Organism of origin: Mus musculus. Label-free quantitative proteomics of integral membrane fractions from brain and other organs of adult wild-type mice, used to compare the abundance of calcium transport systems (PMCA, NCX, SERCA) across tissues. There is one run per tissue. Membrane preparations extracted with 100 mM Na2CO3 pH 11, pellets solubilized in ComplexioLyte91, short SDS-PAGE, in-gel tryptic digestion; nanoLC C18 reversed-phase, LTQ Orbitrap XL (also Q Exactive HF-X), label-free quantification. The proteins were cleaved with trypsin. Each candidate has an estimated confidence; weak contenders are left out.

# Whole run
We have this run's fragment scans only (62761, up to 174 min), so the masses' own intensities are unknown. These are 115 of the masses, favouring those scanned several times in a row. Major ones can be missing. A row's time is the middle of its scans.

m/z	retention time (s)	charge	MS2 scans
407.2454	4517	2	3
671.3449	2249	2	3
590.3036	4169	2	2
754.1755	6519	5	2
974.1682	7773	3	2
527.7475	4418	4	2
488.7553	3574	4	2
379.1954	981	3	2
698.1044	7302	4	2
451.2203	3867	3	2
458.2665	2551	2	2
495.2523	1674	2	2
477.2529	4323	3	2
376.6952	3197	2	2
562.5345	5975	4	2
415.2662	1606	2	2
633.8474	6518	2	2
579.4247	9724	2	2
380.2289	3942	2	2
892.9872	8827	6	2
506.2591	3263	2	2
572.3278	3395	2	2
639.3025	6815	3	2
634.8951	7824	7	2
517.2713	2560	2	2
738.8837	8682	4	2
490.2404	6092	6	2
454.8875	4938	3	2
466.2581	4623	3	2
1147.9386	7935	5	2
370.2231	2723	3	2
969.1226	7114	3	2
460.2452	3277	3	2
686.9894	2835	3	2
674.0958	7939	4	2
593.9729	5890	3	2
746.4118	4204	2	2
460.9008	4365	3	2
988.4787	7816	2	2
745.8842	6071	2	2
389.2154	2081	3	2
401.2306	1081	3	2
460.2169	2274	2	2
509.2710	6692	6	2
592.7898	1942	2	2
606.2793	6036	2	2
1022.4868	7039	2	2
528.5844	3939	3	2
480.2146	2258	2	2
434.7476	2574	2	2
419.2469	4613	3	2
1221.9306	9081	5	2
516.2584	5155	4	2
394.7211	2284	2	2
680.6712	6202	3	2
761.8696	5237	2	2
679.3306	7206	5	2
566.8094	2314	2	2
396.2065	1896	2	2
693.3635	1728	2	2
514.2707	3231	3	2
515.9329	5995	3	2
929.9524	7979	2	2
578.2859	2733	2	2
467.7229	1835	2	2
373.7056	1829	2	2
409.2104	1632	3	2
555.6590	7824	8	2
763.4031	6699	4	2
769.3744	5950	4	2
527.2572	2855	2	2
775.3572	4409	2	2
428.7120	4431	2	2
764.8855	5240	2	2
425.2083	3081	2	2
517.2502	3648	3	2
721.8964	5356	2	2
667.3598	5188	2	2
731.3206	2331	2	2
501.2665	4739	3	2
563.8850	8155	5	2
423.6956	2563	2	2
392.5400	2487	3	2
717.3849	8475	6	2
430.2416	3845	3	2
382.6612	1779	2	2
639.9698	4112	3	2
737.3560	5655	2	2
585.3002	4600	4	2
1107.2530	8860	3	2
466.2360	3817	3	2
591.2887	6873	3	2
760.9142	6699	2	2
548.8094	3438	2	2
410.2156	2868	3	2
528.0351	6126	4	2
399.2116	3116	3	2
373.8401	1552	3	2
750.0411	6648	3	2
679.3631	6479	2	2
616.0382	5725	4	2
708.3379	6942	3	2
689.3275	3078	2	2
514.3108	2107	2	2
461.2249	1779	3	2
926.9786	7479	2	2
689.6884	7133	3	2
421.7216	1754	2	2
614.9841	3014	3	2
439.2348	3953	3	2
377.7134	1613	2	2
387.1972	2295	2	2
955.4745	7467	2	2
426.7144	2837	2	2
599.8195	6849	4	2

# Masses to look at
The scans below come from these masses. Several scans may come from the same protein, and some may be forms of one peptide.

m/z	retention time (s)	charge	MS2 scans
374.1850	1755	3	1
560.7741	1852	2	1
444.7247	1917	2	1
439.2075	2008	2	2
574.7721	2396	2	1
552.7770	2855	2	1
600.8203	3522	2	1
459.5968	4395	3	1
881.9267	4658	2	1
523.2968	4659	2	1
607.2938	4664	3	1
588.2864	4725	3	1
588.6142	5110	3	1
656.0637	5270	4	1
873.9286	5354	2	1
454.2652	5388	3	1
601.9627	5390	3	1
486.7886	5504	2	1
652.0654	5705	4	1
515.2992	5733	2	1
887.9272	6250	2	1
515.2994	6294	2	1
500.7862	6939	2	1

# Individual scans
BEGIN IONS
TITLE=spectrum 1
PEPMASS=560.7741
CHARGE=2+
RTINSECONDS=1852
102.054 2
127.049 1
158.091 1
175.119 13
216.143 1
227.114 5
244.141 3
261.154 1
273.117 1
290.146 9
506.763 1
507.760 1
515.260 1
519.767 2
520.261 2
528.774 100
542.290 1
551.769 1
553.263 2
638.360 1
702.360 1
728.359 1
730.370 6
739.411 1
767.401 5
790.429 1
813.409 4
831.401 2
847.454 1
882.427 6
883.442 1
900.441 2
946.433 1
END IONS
Interpreted peaks: 175.119: y_1 +R, 290.146: y_2 +D, 730.370: y_6, 244.141: b_2 +SR, 702.360: b_6, 831.401: b_7 +E, 946.433: b_8 +D, 158.091: y_1-NH3, 273.117: y_2-NH3, 813.409: y_7-CH4SO, 227.114: b_2-NH3, 638.360: b_6-CH4SO, 767.401: b_7-CH4SO, 882.427: b_8-CH4SO, 216.143: a_2, 528.774: parent-CH4SO++, 551.769: parent-H2O++, 102.054: immonium E
Assignment: SRM[Oxidation]PTLEDR (prob. 99%)

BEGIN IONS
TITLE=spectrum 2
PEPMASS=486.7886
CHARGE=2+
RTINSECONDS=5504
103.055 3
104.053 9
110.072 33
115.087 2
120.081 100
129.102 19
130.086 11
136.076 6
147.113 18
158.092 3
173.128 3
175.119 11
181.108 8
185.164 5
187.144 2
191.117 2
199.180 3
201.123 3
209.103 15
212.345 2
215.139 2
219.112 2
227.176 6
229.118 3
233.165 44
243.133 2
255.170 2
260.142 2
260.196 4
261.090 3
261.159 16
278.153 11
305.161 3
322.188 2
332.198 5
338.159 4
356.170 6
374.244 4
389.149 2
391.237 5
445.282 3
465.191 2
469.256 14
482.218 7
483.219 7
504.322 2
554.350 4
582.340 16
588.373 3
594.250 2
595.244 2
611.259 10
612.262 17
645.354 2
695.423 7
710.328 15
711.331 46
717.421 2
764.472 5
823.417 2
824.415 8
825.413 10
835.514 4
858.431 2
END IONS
Interpreted peaks: 147.113: y_1 +K, 278.153: y_2 +M, 391.237: y_3 +L, 504.322: y_4 +I, 764.472: y_6 +FL, 835.514: y_7 +A, 209.103: b_2 +HA, 356.170: b_3 +F, 469.256: b_4 +L, 582.340: b_5 +I, 695.423: b_6 +L, 129.102: y_1-H2O, 130.086: y_1-NH3, 260.142: y_2-H2O, 338.159: b_3-H2O, 181.108: a_2, 191.117: AF-CO internal, 199.180: LI-CO internal, 219.112: AF internal, 227.176: LI internal, 332.198: AFL internal, 374.244: FLI internal, 445.282: AFLI internal, 104.053: immonium M, 110.072: immonium H, 120.081: immonium F
Assignment: HAFLILMK (prob. 99%)
Likely co-fragmented peptide: FLVEC[Carbamidomethyl]FR/2 at m/z 485.74, with 175.119: y_1, 261.159: b_2, 322.188: y_2, 482.218: y_3, 611.259: y_4, 710.328: y_5, 823.417: y_6

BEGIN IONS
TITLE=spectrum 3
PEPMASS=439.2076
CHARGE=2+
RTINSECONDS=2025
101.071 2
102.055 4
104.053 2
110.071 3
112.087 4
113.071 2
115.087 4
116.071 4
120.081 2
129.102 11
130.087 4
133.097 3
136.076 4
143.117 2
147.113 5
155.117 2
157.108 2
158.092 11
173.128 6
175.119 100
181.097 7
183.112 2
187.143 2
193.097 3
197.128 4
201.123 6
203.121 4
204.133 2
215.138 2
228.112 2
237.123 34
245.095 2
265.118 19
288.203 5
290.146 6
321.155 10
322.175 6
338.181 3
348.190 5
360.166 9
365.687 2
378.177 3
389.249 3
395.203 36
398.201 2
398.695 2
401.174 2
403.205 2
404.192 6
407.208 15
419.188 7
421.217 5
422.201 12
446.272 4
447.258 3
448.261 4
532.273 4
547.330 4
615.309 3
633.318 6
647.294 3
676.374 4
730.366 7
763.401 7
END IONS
Against scan 1, the neutral mass is about 243.13 Da lighter. Shared peaks include that scan's y_1, y_2 and y_6.
Interpreted peaks: 175.119: y_1 +R, 290.146: y_2 +D, 419.188: y_3 +E, 532.273: y_4 +L, 633.318: y_5 +T, 730.366: y_6 +P, 365.687: y_6++, 245.095: b_2 +M[Oxidation]P, 157.108: y_1-H2O, 158.092: y_1-NH3, 401.174: y_3-H2O, 615.309: y_5-H2O, 181.097: b_2-CH4SO, 407.208: parent-CH4SO++, 102.055: immonium E, 104.053: immonium M, 112.087: immonium R-NH3
Assignment: M[Oxidation]PTLEDR (prob. 99%)

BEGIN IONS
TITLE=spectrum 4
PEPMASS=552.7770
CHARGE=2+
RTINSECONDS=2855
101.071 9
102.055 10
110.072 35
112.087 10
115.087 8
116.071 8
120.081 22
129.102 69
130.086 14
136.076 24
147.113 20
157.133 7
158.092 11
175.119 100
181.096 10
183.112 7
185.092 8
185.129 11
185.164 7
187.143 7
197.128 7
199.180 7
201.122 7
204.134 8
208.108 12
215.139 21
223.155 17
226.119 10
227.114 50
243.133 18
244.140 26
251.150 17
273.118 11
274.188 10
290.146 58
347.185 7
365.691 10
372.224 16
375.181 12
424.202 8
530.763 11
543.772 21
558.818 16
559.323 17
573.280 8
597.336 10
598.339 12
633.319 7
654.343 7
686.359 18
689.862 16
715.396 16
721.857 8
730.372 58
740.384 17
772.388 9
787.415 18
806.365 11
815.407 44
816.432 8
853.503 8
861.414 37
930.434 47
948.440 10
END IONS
Compared with scan 1, the neutral mass is about 15.99 Da lighter. Shared peaks include that scan's b_2, y_1, y_2 and y_6. Moved by the same mass: scan 1's b_6 to 686.359, b_7 to 815.407, b_8 to 930.434.
Interpreted peaks: 175.119: y_1 +R, 290.146: y_2 +D, 633.319: y_5 +TLE, 730.372: y_6 +P, 365.691: y_6++, 861.414: y_7 +M, 244.140: b_2 +SR, 375.181: b_3 +M, 573.280: b_5 +PT, 686.359: b_6 +L, 815.407: b_7 +E, 930.434: b_8 +D, 158.092: y_1-NH3, 273.118: y_2-NH3, 227.114: b_2-NH3, 347.185: a_3, 787.415: a_7, 543.772: parent-H2O++, 187.143: TL-CO internal, 197.128: TL-H2O internal, 215.139: TL internal, 243.133: LE internal, 102.055: immonium E, 112.087: immonium R-NH3
Assignment: SRMPTLEDR (prob. 99%)

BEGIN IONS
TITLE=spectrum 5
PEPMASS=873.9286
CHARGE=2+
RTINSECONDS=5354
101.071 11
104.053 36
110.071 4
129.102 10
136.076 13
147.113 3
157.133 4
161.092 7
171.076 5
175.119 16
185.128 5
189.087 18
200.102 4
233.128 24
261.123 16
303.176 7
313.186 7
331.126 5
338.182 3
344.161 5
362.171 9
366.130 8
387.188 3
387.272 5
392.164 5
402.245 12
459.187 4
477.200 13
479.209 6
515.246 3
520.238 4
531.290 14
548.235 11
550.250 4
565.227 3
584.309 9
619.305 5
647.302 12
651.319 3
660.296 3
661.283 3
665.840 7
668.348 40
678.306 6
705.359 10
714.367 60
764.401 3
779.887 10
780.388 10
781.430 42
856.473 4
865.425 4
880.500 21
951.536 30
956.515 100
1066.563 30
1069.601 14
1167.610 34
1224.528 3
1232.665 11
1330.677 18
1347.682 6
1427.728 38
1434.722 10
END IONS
Interpreted peaks: 175.119: y_1 +R, 303.176: y_2 +Q, 402.245: y_3 +V, 531.290: y_4 +E, 668.348: y_5 +H, 781.430: y_6 +I, 880.500: y_7 +V, 951.536: y_8 +A, 1066.563: y_9 +D, 1167.610: y_10 +T, 584.309: y_10++, 1330.677: y_11 +Y, 665.840: y_11++, 1427.728: y_12 +P, 714.367: y_12++, 779.887: y_13++ +M, 189.087: b_2 +TS, 651.319: y_5-NH3, 764.401: y_6-NH3, 705.359: y_12-H2O++, 171.076: b_2-H2O, 161.092: a_2, 233.128: PY-CO internal, 261.123: PY internal, 344.161: PYT-H2O internal, 362.171: PYT internal, 387.188: TDAV internal, 392.164: MPY internal, 477.200: PYTD internal, 548.235: PYTDA internal, 647.302: PYTDAV internal, 101.071: immonium Q, 104.053: immonium M, 110.071: immonium H, 136.076: immonium Y, 780.388: y_13++ M+1
Assignment: TSMPYTDAVIHEVQR (prob. 99%)

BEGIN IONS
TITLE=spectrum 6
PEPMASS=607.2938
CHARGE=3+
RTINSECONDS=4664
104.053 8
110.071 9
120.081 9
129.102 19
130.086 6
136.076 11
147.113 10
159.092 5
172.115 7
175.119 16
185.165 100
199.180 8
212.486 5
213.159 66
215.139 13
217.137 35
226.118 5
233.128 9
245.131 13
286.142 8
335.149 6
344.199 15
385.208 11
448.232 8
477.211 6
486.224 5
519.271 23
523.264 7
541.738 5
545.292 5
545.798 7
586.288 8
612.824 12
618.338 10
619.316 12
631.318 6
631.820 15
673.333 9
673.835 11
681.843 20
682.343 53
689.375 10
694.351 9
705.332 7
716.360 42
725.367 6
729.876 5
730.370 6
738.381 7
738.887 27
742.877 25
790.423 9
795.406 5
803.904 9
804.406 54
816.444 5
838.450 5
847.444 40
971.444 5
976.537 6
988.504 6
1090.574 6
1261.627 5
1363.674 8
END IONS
Interpreted peaks: 175.119: y_1 +R, 725.367: y_5, 838.450: y_6 +I, 612.824: y_10++, 694.351: y_11++ +Y, 742.877: y_12++ +P, 104.053: immonium M, 110.071: immonium H, 136.076: immonium Y
Assignment: TSM[Oxidation]PYTDAVIH[Carbamidomethyl]EVQR (prob. 30%) or TSM[Oxidation]PYTDAVIHE[Carbamidomethyl]VQR (prob. 5%)
Positional isomers that this scan does not fully resolve.

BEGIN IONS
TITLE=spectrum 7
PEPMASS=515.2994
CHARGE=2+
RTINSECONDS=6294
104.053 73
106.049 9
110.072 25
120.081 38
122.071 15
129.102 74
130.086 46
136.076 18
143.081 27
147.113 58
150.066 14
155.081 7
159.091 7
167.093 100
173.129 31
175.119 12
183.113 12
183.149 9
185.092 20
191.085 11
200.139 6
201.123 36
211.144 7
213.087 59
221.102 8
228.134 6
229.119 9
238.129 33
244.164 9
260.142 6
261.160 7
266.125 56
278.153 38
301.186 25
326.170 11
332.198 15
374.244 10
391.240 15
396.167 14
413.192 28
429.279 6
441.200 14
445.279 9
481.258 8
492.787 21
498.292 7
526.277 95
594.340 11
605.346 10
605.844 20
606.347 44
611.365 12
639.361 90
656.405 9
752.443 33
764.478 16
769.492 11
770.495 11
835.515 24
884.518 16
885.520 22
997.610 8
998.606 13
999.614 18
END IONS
Compared with scan 2, this peptide measures about 57.02 Da heavier. The peaks in common include that scan's y_1, y_2, y_3, y_6 and y_7. Moved by the same mass: scan 2's b_2 to 266.125, b_3 to 413.192, b_4 to 526.277, b_5 to 639.361, b_6 to 752.443.
Interpreted peaks: 147.113: y_1 +K, 278.153: y_2 +M, 391.240: y_3 +L, 764.478: y_6 +FLI, 835.515: y_7 +A, 266.125: b_2 +H[Carbamidomethyl]A, 413.192: b_3 +F, 526.277: b_4 +L, 639.361: b_5 +I, 752.443: b_6 +L, 129.102: y_1-H2O, 130.086: y_1-NH3, 260.142: y_2-H2O, 167.093: a_1, 238.129: a_2, 611.365: a_5, 261.160: FL internal, 332.198: AFL internal, 374.244: FLI internal, 445.279: AFLI internal, 104.053: immonium M, 110.072: immonium H, 120.081: immonium F
Assignment: H[Carbamidomethyl]AFLILMK (prob. 75%) or [Carbamidomethyl]-HAFLILMK (prob. 15%)
Positional isomers that this scan does not fully resolve.

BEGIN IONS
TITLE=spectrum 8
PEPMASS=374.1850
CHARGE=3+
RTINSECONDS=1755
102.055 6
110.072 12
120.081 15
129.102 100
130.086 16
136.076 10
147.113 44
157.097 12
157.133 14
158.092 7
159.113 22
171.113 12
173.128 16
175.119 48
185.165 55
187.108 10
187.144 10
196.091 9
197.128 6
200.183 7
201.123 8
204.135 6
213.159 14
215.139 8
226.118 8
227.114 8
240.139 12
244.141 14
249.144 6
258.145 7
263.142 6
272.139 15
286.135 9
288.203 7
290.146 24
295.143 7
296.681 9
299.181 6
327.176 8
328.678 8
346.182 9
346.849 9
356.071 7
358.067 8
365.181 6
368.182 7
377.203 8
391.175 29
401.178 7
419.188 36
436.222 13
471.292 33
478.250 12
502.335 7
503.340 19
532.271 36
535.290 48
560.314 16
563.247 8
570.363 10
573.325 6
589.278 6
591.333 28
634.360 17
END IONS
The same neutral mass as scan 1, at another charge, but 2 min earlier. Recurring here: that scan's b_2, y_1 and y_2.
Interpreted peaks: 175.119: y_1 +R, 290.146: y_2 +D, 419.188: y_3 +E, 532.271: y_4 +L, 244.141: b_2 +SR, 391.175: b_3 +M[Oxidation], 196.091: b_3++, 589.278: b_5 +PT, 295.143: b_5++, 158.092: y_1-NH3, 272.139: y_2-H2O, 401.178: y_3-H2O, 227.114: b_2-NH3, 327.176: b_3-CH4SO, 286.135: b_5-H2O++, 368.182: parent-H2O+++, 102.055: immonium E
Assignment: SRM[Oxidation]PTLEDR (prob. 99%)

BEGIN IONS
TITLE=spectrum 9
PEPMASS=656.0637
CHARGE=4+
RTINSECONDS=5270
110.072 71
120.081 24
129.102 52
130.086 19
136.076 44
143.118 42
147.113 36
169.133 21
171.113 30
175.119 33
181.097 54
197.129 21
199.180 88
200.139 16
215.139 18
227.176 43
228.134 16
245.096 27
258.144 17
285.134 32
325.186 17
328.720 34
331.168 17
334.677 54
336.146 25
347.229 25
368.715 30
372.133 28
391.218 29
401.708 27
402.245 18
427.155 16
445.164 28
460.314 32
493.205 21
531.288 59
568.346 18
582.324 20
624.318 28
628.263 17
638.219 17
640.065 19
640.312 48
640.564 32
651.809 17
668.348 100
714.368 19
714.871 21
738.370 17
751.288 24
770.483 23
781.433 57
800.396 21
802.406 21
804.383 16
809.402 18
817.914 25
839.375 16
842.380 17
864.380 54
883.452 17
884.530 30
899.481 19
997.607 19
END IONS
Against scan 5, the neutral mass is about 874.38 Da heavier. Shared peaks include scan 5's y_1, y_3, y_4, y_5, y_6 and y_12++.
Interpreted peaks: 175.119: y_1 +R, 402.245: y_3 +VQ, 531.288: y_4 +E, 668.348: y_5 +H, 334.677: y_5++, 781.433: y_6 +I, 391.218: y_6++, 714.368: y_12++, 640.312: y_16+++, 245.096: b_2 +M[Oxidation]P, 181.097: b_2-CH4SO, 640.065: parent-CH4SO++++, 651.809: parent-NH3++++, 110.072: immonium H, 136.076: immonium Y, 714.871: y_12++ M+1
Assignment: M[Oxidation]PTLEDRTSM[Oxidation]PYTDAVIHEVQR (prob. 90%)

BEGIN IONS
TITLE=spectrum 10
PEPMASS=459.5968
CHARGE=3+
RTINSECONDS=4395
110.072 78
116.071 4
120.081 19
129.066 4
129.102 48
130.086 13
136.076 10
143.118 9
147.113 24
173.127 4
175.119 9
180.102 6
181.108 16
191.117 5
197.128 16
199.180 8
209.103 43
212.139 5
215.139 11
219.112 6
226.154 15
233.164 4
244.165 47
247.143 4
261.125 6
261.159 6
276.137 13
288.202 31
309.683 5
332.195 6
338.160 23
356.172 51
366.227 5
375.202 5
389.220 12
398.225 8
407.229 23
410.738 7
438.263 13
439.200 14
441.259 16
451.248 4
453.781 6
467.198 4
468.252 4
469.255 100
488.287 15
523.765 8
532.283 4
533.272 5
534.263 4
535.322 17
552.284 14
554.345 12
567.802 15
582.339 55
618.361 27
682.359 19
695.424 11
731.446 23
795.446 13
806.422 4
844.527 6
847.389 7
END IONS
Compared with scan 2, the neutral mass is about 404.21 Da heavier. Shared peaks include scan 2's b_2, b_3, b_4, b_5, b_6 and y_1. Moved by the same mass: that scan's y_2 to 682.359 (y_5 here), y_3 to 795.446 (y_6 here).
Interpreted peaks: 147.113: y_1 +K, 244.165: y_2 +P, 407.229: y_3 +Y, 535.322: y_4 +K, 682.359: y_5 +M[Oxidation], 795.446: y_6 +L, 398.225: y_6++, 209.103: b_2 +HA, 356.172: b_3 +F, 469.255: b_4 +L, 582.339: b_5 +I, 695.424: b_6 +L, 129.102: y_1-H2O, 130.086: y_1-NH3, 226.154: y_2-H2O, 389.220: y_3-H2O, 618.361: y_5-CH4SO, 731.446: y_6-CH4SO, 366.227: y_6-CH4SO++, 844.527: y_7-CH4SO, 338.160: b_3-H2O, 451.248: b_4-H2O, 181.108: a_2, 441.259: a_4, 554.345: a_5, 438.263: parent-CH4SO+++, 191.117: AF-CO internal, 219.112: AF internal, 233.164: FL-CO internal, 261.125: LM[Oxidation] internal, 261.159: FL internal, 276.137: M[Oxidation]K internal, 332.195: AFL internal, 439.200: M[Oxidation]KY internal, 552.284: LM[Oxidation]KY internal, 110.072: immonium H, 120.081: immonium F, 136.076: immonium Y
Assignment: HAFLILM[Oxidation]KYPK (prob. 99%)

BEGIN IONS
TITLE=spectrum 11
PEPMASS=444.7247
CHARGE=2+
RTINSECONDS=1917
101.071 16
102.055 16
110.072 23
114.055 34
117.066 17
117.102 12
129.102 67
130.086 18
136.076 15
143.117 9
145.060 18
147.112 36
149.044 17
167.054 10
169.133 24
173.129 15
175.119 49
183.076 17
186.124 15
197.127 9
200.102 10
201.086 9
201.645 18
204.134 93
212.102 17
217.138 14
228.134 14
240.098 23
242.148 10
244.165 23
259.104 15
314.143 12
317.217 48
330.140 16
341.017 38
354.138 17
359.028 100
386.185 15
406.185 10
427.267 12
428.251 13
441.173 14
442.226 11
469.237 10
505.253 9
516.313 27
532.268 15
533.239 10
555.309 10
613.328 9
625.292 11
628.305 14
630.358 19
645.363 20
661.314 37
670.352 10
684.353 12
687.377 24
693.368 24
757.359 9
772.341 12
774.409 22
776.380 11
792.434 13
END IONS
Interpreted peaks: 175.119: y_1 +R, 532.268: y_4 +ELD, 661.314: y_5 +E, 228.134: b_2 +VQ, 772.341: y_6-NH3, 386.185: y_6-H2O++, 101.071: immonium Q, 102.055: immonium E
Assignment: VQEELDR (prob. 45%) or VQEEIDR (prob. 45%)
I/L variants: identical fragment masses.

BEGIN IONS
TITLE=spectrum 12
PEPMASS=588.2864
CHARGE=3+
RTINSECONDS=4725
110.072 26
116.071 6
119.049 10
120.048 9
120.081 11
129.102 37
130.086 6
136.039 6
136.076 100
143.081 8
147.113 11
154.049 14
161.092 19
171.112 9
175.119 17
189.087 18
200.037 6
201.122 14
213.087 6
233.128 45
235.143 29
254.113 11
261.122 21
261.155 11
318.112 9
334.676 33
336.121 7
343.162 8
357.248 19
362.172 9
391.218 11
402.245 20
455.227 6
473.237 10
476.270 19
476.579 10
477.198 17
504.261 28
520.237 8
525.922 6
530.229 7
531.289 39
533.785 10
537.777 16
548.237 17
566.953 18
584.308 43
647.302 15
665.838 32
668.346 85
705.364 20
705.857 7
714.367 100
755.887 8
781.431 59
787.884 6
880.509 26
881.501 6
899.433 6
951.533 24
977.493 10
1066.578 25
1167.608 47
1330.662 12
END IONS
Compared with scan 5, the neutral mass is about 15.99 Da heavier. Shared peaks include scan 5's y_5, y_6, y_8, y_10, y_10++, y_11, y_11++ and y_12++. Shifted by that mass, divided by the ion's charge: that scan's y_13++ to 787.884.
Interpreted peaks: 175.119: y_1 +R, 402.245: y_3 +VQ, 531.289: y_4 +E, 668.346: y_5 +H, 334.676: y_5++, 781.431: y_6 +I, 391.218: y_6++, 951.533: y_8 +AV, 476.270: y_8++, 533.785: y_9++ +D, 1167.608: y_10 +T, 584.308: y_10++, 1330.662: y_11 +Y, 665.838: y_11++, 714.367: y_12++ +P, 476.579: y_12+++, 787.884: y_13++ +M[Oxidation], 189.087: b_2 +TS, 336.121: b_3 +M[Oxidation], 705.364: y_12-H2O++, 705.857: y_12-NH3++, 755.887: y_13-CH4SO++, 318.112: b_3-H2O, 161.092: a_2, 566.953: parent-CH4SO+++, 171.112: AV internal, 233.128: PY-CO internal, 261.122: PY internal, 362.172: PYT internal, 477.198: PYTD internal, 548.237: PYTDA internal, 647.302: PYTDAV internal, 110.072: immonium H, 136.076: immonium Y
Assignment: TSM[Oxidation]PYTDAVIHEVQR (prob. 99%)

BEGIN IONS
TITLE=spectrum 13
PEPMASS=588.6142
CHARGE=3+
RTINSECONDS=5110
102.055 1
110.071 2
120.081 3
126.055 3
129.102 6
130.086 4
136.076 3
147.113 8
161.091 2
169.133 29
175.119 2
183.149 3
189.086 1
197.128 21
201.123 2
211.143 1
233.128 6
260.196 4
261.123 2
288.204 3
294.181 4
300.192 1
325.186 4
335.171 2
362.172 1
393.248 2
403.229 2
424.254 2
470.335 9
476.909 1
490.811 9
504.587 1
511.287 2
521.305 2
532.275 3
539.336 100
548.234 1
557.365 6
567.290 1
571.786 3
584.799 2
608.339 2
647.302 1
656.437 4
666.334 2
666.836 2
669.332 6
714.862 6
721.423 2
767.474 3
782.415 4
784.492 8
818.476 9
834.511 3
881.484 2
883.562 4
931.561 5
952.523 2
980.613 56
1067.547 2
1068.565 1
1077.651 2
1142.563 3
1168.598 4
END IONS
Relative to scan 12, this peptide measures about 0.98 Da heavier. The peaks in common include that scan's b_2 and y_1. Shifted by that mass, divided by the ion's charge: that scan's y_3 to 403.229, y_4 to 532.275, y_5 to 669.332, y_5++ to 335.171, y_6 to 782.415.
Interpreted peaks: 175.119: y_1 +R, 403.229: y_3 +VQ[Deamidated], 532.275: y_4 +E, 669.332: y_5 +H, 335.171: y_5++, 782.415: y_6 +I, 881.484: y_7 +V, 952.523: y_8 +A, 1067.547: y_9 +D, 1168.598: y_10 +T, 584.799: y_10++, 666.334: y_11++ +Y, 714.862: y_12++ +P, 476.909: y_12+++, 189.086: b_2 +TS, 161.091: a_2, 102.055: immonium E, 110.071: immonium H, 136.076: immonium Y, 666.836: y_11++ M+1
Assignment: TSM[Oxidation]PYTDAVIHEVQ[Deamidated]R (prob. 85%)

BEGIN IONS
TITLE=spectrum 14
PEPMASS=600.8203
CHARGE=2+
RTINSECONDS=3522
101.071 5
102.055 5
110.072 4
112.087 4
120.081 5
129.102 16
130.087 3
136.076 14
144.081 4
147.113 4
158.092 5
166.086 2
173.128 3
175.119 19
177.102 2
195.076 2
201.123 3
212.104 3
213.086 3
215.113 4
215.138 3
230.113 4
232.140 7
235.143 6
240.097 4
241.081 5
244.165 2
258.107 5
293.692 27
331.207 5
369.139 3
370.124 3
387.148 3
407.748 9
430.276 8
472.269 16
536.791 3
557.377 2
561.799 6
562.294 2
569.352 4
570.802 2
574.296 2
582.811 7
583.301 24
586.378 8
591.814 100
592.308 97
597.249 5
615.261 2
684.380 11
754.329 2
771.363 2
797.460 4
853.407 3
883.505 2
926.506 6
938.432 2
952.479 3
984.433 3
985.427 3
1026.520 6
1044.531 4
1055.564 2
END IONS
Interpreted peaks: 175.119: y_1 +R, 232.140: y_2 +G, 331.207: y_3 +V, 430.276: y_4 +V, 586.378: y_5 +R, 293.692: y_5++, 407.748: y_7++ +ID, 472.269: y_8++ +E, 536.791: y_9++ +E, 258.107: b_2 +QE, 387.148: b_3 +E, 615.261: b_5 +ID, 771.363: b_6 +R, 1026.520: b_9 +VVG, 158.092: y_1-NH3, 215.113: y_2-NH3, 569.352: y_5-NH3, 684.380: y_6-NH3, 797.460: y_7-NH3, 926.506: y_8-NH3, 240.097: b_2-H2O, 241.081: b_2-NH3, 369.139: b_3-H2O, 370.124: b_3-NH3, 597.249: b_5-H2O, 754.329: b_6-NH3, 853.407: b_7-NH3, 952.479: b_8-NH3, 101.071: a_1, 230.113: a_2, 591.814: parent-H2O++, 592.308: parent-NH3++, 102.055: immonium E, 112.087: immonium R-NH3
Assignment: QEEIDRVVGR (prob. 99%)

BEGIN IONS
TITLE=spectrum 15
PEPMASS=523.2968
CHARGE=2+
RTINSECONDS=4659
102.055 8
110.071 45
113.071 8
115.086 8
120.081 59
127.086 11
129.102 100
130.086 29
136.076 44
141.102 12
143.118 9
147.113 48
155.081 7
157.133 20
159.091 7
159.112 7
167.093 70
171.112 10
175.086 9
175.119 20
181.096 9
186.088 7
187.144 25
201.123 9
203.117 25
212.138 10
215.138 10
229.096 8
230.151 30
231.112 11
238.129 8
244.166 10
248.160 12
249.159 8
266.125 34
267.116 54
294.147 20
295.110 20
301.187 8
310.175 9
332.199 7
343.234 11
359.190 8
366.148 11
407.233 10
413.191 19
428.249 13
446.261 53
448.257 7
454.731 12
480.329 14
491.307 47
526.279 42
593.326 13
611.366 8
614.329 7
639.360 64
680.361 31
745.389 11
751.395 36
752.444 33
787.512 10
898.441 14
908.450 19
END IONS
Interpreted peaks: 147.113: y_1 +K, 294.147: y_2 +M[Oxidation], 407.233: y_3 +L, 266.125: b_2 +H[Carbamidomethyl]A, 413.191: b_3 +F, 526.279: b_4 +L, 639.360: b_5 +I, 752.444: b_6 +L, 129.102: y_1-H2O, 130.086: y_1-NH3, 230.151: y_2-CH4SO, 343.234: y_3-CH4SO, 167.093: a_1, 238.129: a_2, 611.366: a_5, 332.199: AFL internal, 110.071: immonium H, 120.081: immonium F
Assignment: H[Carbamidomethyl]AFLILM[Oxidation]K (prob. 55%) or [Carbamidomethyl]-HAFLILM[Oxidation]K (prob. 20%)
Positional isomers that this scan does not fully resolve.

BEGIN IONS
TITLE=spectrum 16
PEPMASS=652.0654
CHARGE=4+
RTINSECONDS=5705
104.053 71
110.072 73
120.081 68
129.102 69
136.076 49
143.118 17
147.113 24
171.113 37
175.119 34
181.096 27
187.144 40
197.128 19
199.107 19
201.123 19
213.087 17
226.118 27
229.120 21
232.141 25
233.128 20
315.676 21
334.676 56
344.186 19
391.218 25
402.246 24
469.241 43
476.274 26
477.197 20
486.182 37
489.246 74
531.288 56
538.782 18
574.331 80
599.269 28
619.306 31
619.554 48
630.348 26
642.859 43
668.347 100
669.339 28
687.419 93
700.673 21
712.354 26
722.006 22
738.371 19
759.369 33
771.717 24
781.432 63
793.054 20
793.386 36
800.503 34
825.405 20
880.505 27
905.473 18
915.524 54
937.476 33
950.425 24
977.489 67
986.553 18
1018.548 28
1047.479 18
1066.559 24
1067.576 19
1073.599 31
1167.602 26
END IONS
Against scan 9, the neutral mass is about 15.99 Da lighter. Recurring here: scan 9's y_1, y_3, y_4, y_5, y_5++, y_6 and y_6++.
Interpreted peaks: 175.119: y_1 +R, 402.246: y_3 +VQ, 531.288: y_4 +E, 668.347: y_5 +H, 334.676: y_5++, 781.432: y_6 +I, 391.218: y_6++, 880.505: y_7 +V, 476.274: y_8++ +A, 1066.559: y_9 +D, 1167.602: y_10 +T, 1047.479: b_9, 181.096: b_2-CH4SO, 477.197: PYTD internal, 104.053: immonium M, 110.072: immonium H, 136.076: immonium Y
Assignment: M[Oxidation]PTLEDRTSMPYTDAVIHEVQR (prob. 80%) or MPTLEDRTSM[Oxidation]PYTDAVIHEVQR (prob. 10%)
Positional isomers that this scan does not fully resolve.

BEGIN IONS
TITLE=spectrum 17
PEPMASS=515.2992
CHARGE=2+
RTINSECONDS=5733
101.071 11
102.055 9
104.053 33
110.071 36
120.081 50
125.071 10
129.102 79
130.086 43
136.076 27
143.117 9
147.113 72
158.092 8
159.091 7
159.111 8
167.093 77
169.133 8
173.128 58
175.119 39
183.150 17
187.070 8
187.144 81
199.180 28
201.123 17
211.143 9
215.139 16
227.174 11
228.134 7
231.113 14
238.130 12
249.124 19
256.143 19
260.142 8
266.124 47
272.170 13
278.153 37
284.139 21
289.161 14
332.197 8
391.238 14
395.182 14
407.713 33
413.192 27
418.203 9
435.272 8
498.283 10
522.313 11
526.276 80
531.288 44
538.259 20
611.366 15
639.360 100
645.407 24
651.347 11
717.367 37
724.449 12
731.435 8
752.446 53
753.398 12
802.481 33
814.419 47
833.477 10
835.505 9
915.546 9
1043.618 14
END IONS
Against scan 2, the neutral mass is about 57.02 Da heavier. Recurring here: that scan's y_1, y_2, y_3 and y_7. Moved by the same mass: that scan's b_2 to 266.124, b_3 to 413.192, b_4 to 526.276, b_5 to 639.360, b_6 to 752.446.
Interpreted peaks: 147.113: y_1 +K, 278.153: y_2 +M, 391.238: y_3 +L, 835.505: y_7, 266.124: b_2 +H[Carbamidomethyl]A, 413.192: b_3 +F, 526.276: b_4 +L, 639.360: b_5 +I, 752.446: b_6 +L, 129.102: y_1-H2O, 130.086: y_1-NH3, 260.142: y_2-H2O, 395.182: b_3-H2O, 167.093: a_1, 238.130: a_2, 498.283: a_4, 611.366: a_5, 724.449: a_6, 199.180: LI-CO internal, 227.174: LI internal, 332.197: AFL internal, 104.053: immonium M, 110.071: immonium H, 120.081: immonium F
Assignment: H[Carbamidomethyl]AFLILMK (prob. 80%) or [Carbamidomethyl]-HAFLILMK (prob. 10%)
Positional isomers that this scan does not fully resolve.

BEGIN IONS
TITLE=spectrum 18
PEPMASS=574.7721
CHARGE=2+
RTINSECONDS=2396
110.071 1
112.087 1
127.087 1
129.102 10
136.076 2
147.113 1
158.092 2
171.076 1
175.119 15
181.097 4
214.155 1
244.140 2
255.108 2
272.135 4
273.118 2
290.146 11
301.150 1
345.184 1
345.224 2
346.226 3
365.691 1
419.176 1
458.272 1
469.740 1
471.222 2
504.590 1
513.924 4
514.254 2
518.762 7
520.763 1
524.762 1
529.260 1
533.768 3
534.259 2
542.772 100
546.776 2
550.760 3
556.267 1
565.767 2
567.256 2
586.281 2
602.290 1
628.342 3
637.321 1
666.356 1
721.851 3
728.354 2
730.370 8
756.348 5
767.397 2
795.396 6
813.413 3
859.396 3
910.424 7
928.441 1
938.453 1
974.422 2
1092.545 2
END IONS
Against scan 1, this peptide measures about 28.00 Da heavier. Recurring here: that scan's y_1, y_2 and y_6. Shifted by that mass: that scan's b_2 to 272.135, b_7 to 859.396, b_8 to 974.422.
Interpreted peaks: 175.119: y_1 +R, 290.146: y_2 +D, 730.370: y_6, 365.691: y_6++, 272.135: b_2 +[Formyl]-SR, 859.396: b_7, 974.422: b_8 +D, 158.092: y_1-NH3, 273.118: y_2-NH3, 813.413: y_7-CH4SO, 255.108: b_2-NH3, 666.356: b_6-CH4SO, 795.396: b_7-CH4SO, 910.424: b_8-CH4SO, 244.140: a_2, 542.772: parent-CH4SO++, 565.767: parent-H2O++, 112.087: immonium R-NH3
Assignment: [Formyl]-SRM[Oxidation]PTLEDR (prob. 85%)

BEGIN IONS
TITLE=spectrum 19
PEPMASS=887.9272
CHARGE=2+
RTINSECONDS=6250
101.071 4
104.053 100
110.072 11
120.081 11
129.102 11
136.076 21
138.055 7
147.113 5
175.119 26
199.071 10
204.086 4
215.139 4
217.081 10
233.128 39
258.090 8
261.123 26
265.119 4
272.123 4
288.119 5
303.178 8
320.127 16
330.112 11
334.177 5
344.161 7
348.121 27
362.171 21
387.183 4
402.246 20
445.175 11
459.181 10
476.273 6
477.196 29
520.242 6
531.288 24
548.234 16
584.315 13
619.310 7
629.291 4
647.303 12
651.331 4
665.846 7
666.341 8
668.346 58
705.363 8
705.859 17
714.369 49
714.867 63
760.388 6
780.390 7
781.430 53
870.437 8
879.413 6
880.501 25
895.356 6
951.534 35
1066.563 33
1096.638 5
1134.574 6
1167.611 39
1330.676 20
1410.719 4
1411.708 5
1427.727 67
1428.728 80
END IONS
Relative to scan 5, this peptide measures about 28.00 Da heavier. Shared peaks include that scan's y_8, y_9, y_10, y_10++, y_11, y_11++, y_12 and y_12++. Shifted by that mass: scan 5's b_2 to 217.081.
Interpreted peaks: 175.119: y_1 +R, 303.178: y_2 +Q, 402.246: y_3 +V, 531.288: y_4 +E, 668.346: y_5 +H, 781.430: y_6 +I, 880.501: y_7 +V, 951.534: y_8 +A, 476.273: y_8++, 1066.563: y_9 +D, 1167.611: y_10 +T, 584.315: y_10++, 1330.676: y_11 +Y, 665.846: y_11++, 1427.727: y_12 +P, 714.369: y_12++, 217.081: b_2 +[Formyl]-TS, 348.121: b_3 +M, 445.175: b_4 +P, 895.356: b_8, 705.363: y_12-H2O++, 705.859: y_12-NH3++, 199.071: b_2-H2O, 330.112: b_3-H2O, 320.127: a_3, 879.413: parent-NH3++, 233.128: PY-CO internal, 261.123: PY internal, 265.119: YT internal, 288.119: TDA internal, 344.161: PYT-H2O internal, 362.171: PYT internal, 477.196: PYTD internal, 548.234: PYTDA internal, 647.303: PYTDAV internal, 101.071: immonium Q, 104.053: immonium M, 110.072: immonium H, 136.076: immonium Y, 666.341: y_11++ M+1, 714.867: y_12++ M+1, 1428.728: y_12 M+1
Assignment: [Formyl]-TSMPYTDAVIHEVQR (prob. 85%)

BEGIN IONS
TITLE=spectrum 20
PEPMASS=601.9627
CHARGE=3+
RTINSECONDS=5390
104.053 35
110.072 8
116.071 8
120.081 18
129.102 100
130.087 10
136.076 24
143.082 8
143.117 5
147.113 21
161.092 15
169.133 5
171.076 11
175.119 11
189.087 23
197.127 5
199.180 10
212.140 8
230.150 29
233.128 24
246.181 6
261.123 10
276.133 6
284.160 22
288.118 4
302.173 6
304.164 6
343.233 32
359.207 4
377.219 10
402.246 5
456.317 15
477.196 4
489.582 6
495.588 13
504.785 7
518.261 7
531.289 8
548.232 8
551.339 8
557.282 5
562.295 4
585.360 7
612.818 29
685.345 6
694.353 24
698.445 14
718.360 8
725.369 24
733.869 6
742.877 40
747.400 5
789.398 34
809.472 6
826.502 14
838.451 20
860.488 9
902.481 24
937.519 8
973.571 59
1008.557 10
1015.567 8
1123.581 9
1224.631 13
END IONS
Against scan 5, the neutral mass is about 57.02 Da heavier. Recurring here: that scan's b_2, y_1, y_3 and y_4. Moved by the same mass: that scan's y_5 to 725.369, y_6 to 838.451, y_7 to 937.519, y_8 to 1008.557, y_9 to 1123.581.
Interpreted peaks: 175.119: y_1 +R, 402.246: y_3 +VQ, 531.289: y_4 +E, 725.369: y_5 +H[Carbamidomethyl], 838.451: y_6 +I, 937.519: y_7 +V, 1008.557: y_8 +A, 504.785: y_8++, 1123.581: y_9 +D, 562.295: y_9++, 1224.631: y_10 +T, 612.818: y_10++, 694.353: y_11++ +Y, 742.877: y_12++ +P, 495.588: y_12+++, 189.087: b_2 +TS, 685.345: y_11-H2O++, 733.869: y_12-H2O++, 171.076: b_2-H2O, 161.092: a_2, 288.118: TDA internal, 477.196: PYTD internal, 548.232: PYTDA internal, 104.053: immonium M, 110.072: immonium H, 136.076: immonium Y
Assignment: TSMPYTDAVIH[Carbamidomethyl]EVQR (prob. 90%)

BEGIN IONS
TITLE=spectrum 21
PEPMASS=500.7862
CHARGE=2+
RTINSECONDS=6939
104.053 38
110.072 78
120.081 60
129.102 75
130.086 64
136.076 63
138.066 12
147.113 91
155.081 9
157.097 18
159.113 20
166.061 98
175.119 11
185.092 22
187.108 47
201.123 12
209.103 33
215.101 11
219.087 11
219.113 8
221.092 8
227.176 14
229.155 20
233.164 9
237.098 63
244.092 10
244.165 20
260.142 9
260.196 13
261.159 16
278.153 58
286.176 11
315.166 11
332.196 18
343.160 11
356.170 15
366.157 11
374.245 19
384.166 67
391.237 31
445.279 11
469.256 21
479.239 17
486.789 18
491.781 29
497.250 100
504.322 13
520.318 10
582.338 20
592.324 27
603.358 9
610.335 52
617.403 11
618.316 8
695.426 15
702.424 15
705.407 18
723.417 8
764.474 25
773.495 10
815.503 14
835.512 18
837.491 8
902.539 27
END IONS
Against scan 2, this peptide measures about 28.00 Da heavier. Shared peaks include that scan's y_1, y_2, y_3, y_4, y_6 and y_7. Moved by the same mass: that scan's b_2 to 237.098, b_3 to 384.166, b_4 to 497.250, b_5 to 610.335, b_6 to 723.417.
Interpreted peaks: 147.113: y_1 +K, 278.153: y_2 +M, 391.237: y_3 +L, 504.322: y_4 +I, 617.403: y_5 +L, 764.474: y_6 +F, 835.512: y_7 +A, 166.061: b_1 +[Formyl]-H, 237.098: b_2 +A, 384.166: b_3 +F, 497.250: b_4 +L, 610.335: b_5 +I, 723.417: b_6 +L, 129.102: y_1-H2O, 130.086: y_1-NH3, 260.142: y_2-H2O, 219.087: b_2-H2O, 366.157: b_3-H2O, 479.239: b_4-H2O, 592.324: b_5-H2O, 705.407: b_6-H2O, 138.066: a_1, 209.103: a_2, 356.170: a_3, 469.256: a_4, 582.338: a_5, 695.426: a_6, 491.781: parent-H2O++, 219.113: AF internal, 227.176: LI internal, 233.164: FL-CO internal, 261.159: FL internal, 332.196: AFL internal, 374.245: FLI internal, 445.279: AFLI internal, 104.053: immonium M, 110.072: immonium H, 120.081: immonium F
Assignment: [Formyl]-HAFLILMK (prob. 90%)

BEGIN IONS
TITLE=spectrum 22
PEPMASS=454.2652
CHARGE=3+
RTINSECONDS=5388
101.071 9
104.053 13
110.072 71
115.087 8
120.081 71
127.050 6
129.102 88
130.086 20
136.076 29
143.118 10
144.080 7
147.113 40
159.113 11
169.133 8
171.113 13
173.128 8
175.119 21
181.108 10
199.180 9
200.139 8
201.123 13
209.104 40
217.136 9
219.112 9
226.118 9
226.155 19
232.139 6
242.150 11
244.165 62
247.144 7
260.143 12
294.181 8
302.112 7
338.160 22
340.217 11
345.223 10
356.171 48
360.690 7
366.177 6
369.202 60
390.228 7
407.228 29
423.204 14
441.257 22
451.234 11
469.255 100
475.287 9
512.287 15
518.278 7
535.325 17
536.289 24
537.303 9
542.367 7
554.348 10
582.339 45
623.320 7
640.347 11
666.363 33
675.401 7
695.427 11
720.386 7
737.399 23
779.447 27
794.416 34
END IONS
Compared with scan 10, this peptide measures about 15.99 Da lighter. Recurring here: scan 10's b_3, b_4, b_5, b_6, y_1, y_2, y_3 and y_4. Moved by the same mass, divided by the ion's charge: that scan's y_5 to 666.363, y_6 to 779.447, y_6++ to 390.228.
Interpreted peaks: 147.113: y_1 +K, 244.165: y_2 +P, 407.228: y_3 +Y, 535.325: y_4 +K, 666.363: y_5 +M, 779.447: y_6 +L, 390.228: y_6++, 209.104: b_2 +HA, 356.171: b_3 +F, 469.255: b_4 +L, 582.339: b_5 +I, 695.427: b_6 +L, 129.102: y_1-H2O, 130.086: y_1-NH3, 226.155: y_2-H2O, 338.160: b_3-H2O, 181.108: a_2, 441.257: a_4, 554.348: a_5, 219.112: AF internal, 260.143: MK internal, 423.204: MKY internal, 536.289: LMKY internal, 104.053: immonium M, 110.072: immonium H, 120.081: immonium F, 136.076: immonium Y
Assignment: HAFLILMKYPK (prob. 99%)
Likely co-fragmented peptide: LGPQAFFK/2 at m/z 454.26, with 171.113: b_2, 294.181: y_2, 512.287: y_4, 640.347: y_5, 737.399: y_6, 794.416: y_7

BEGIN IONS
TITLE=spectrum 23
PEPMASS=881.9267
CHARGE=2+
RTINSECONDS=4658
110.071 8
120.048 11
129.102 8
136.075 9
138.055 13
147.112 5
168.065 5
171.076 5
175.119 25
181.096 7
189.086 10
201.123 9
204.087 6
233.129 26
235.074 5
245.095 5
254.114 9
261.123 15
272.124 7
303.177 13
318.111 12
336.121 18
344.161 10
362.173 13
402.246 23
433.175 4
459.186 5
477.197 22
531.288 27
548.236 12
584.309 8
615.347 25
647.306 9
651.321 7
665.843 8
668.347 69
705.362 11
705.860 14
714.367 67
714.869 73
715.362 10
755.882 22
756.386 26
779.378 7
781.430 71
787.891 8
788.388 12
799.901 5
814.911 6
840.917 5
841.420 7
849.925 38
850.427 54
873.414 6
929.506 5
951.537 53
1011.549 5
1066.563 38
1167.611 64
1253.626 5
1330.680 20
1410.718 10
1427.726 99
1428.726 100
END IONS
The same neutral mass as scan 12, in a different charge state. Shared peaks include scan 12's y_6, y_8, y_10, y_10++, y_11, y_11++, y_12++ and y_13++.
Interpreted peaks: 175.119: y_1 +R, 303.177: y_2 +Q, 402.246: y_3 +V, 531.288: y_4 +E, 668.347: y_5 +H, 781.430: y_6 +I, 951.537: y_8 +AV, 1066.563: y_9 +D, 1167.611: y_10 +T, 584.309: y_10++, 1330.680: y_11 +Y, 665.843: y_11++, 1427.726: y_12 +P, 714.367: y_12++, 787.891: y_13++ +M[Oxidation], 189.086: b_2 +TS, 336.121: b_3 +M[Oxidation], 433.175: b_4 +P, 651.321: y_5-NH3, 705.362: y_12-H2O++, 705.860: y_12-NH3++, 755.882: y_13-CH4SO++, 779.378: y_13-NH3++, 171.076: b_2-H2O, 272.124: b_3-CH4SO, 318.111: b_3-H2O, 849.925: parent-CH4SO++, 873.414: parent-NH3++, 233.129: PY-CO internal, 235.074: SM[Oxidation] internal, 245.095: M[Oxidation]P internal, 261.123: PY internal, 344.161: PYT-H2O internal, 362.173: PYT internal, 477.197: PYTD internal, 548.236: PYTDA internal, 647.306: PYTDAV internal, 110.071: immonium H, 136.075: immonium Y, 714.869: y_12++ M+1, 756.386: y_13-CH4SO++ M+1, 788.388: y_13++ M+1, 850.427: parent-CH4SO++ M+1, 1428.726: y_12 M+1
Assignment: TSM[Oxidation]PYTDAVIHEVQR (prob. 99%)

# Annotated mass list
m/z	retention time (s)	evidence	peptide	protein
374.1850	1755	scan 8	SRM[Oxidation]PTLEDR	Cyp2f2
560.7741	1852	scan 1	SRM[Oxidation]PTLEDR	Cyp2f2
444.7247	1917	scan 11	VQEELDR (I or L uncertain)	Cyp2f2 (or a close relative)
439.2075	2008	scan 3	M[Oxidation]PTLEDR	Cyp2f2
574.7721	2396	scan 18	[Formyl]-SRM[Oxidation]PTLEDR	Cyp2f2
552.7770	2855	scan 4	SRMPTLEDR	Cyp2f2
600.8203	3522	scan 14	QEEIDRVVGR	Cyp2f2 (or a close relative)
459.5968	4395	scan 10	HAFLILM[Oxidation]KYPK	Cyp2f2
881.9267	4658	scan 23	TSM[Oxidation]PYTDAVIHEVQR	Cyp2f2
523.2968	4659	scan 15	H[Carbamidomethyl]AFLILM[Oxidation]K (uncertain)	Cyp2f2, if the peptide is right
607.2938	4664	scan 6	TSM[Oxidation]PYTDAVIH[Carbamidomethyl]EVQR (only a guess)	Cyp2f2, if the peptide is right
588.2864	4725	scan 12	TSM[Oxidation]PYTDAVIHEVQR	Cyp2f2
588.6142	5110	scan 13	TSM[Oxidation]PYTDAVIHEVQ[Deamidated]R	Cyp2f2
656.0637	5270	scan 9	M[Oxidation]PTLEDRTSM[Oxidation]PYTDAVIHEVQR	Cyp2f2
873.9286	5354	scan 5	TSMPYTDAVIHEVQR	Cyp2f2
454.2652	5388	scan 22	HAFLILMKYPK	Cyp2f2
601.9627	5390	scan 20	TSMPYTDAVIH[Carbamidomethyl]EVQR	Cyp2f2
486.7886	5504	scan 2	HAFLILMK	Cyp2f2
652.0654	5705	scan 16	M[Oxidation]PTLEDRTSMPYTDAVIHEVQR (site uncertain)	Cyp2f2
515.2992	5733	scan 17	H[Carbamidomethyl]AFLILMK (site uncertain)	Cyp2f2
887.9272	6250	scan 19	[Formyl]-TSMPYTDAVIHEVQR	Cyp2f2
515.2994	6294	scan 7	H[Carbamidomethyl]AFLILMK (site uncertain)	Cyp2f2
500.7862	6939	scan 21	[Formyl]-HAFLILMK	Cyp2f2

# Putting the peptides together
- Scans 1, 2, 3, 4, 5, 7, 8, 9, 10, 11, 12, 13, 14, 16, 17, 18, 19, 20, 21, 22 and 23: 8 peptides of Cytochrome P450 2F2 (Cyp2f2, P33267). These scans cover residues 309-319 and 324-358 of its 491 residues. 2 of the peptides could also come from a close relative. Scans 6 and 15 may belong here too.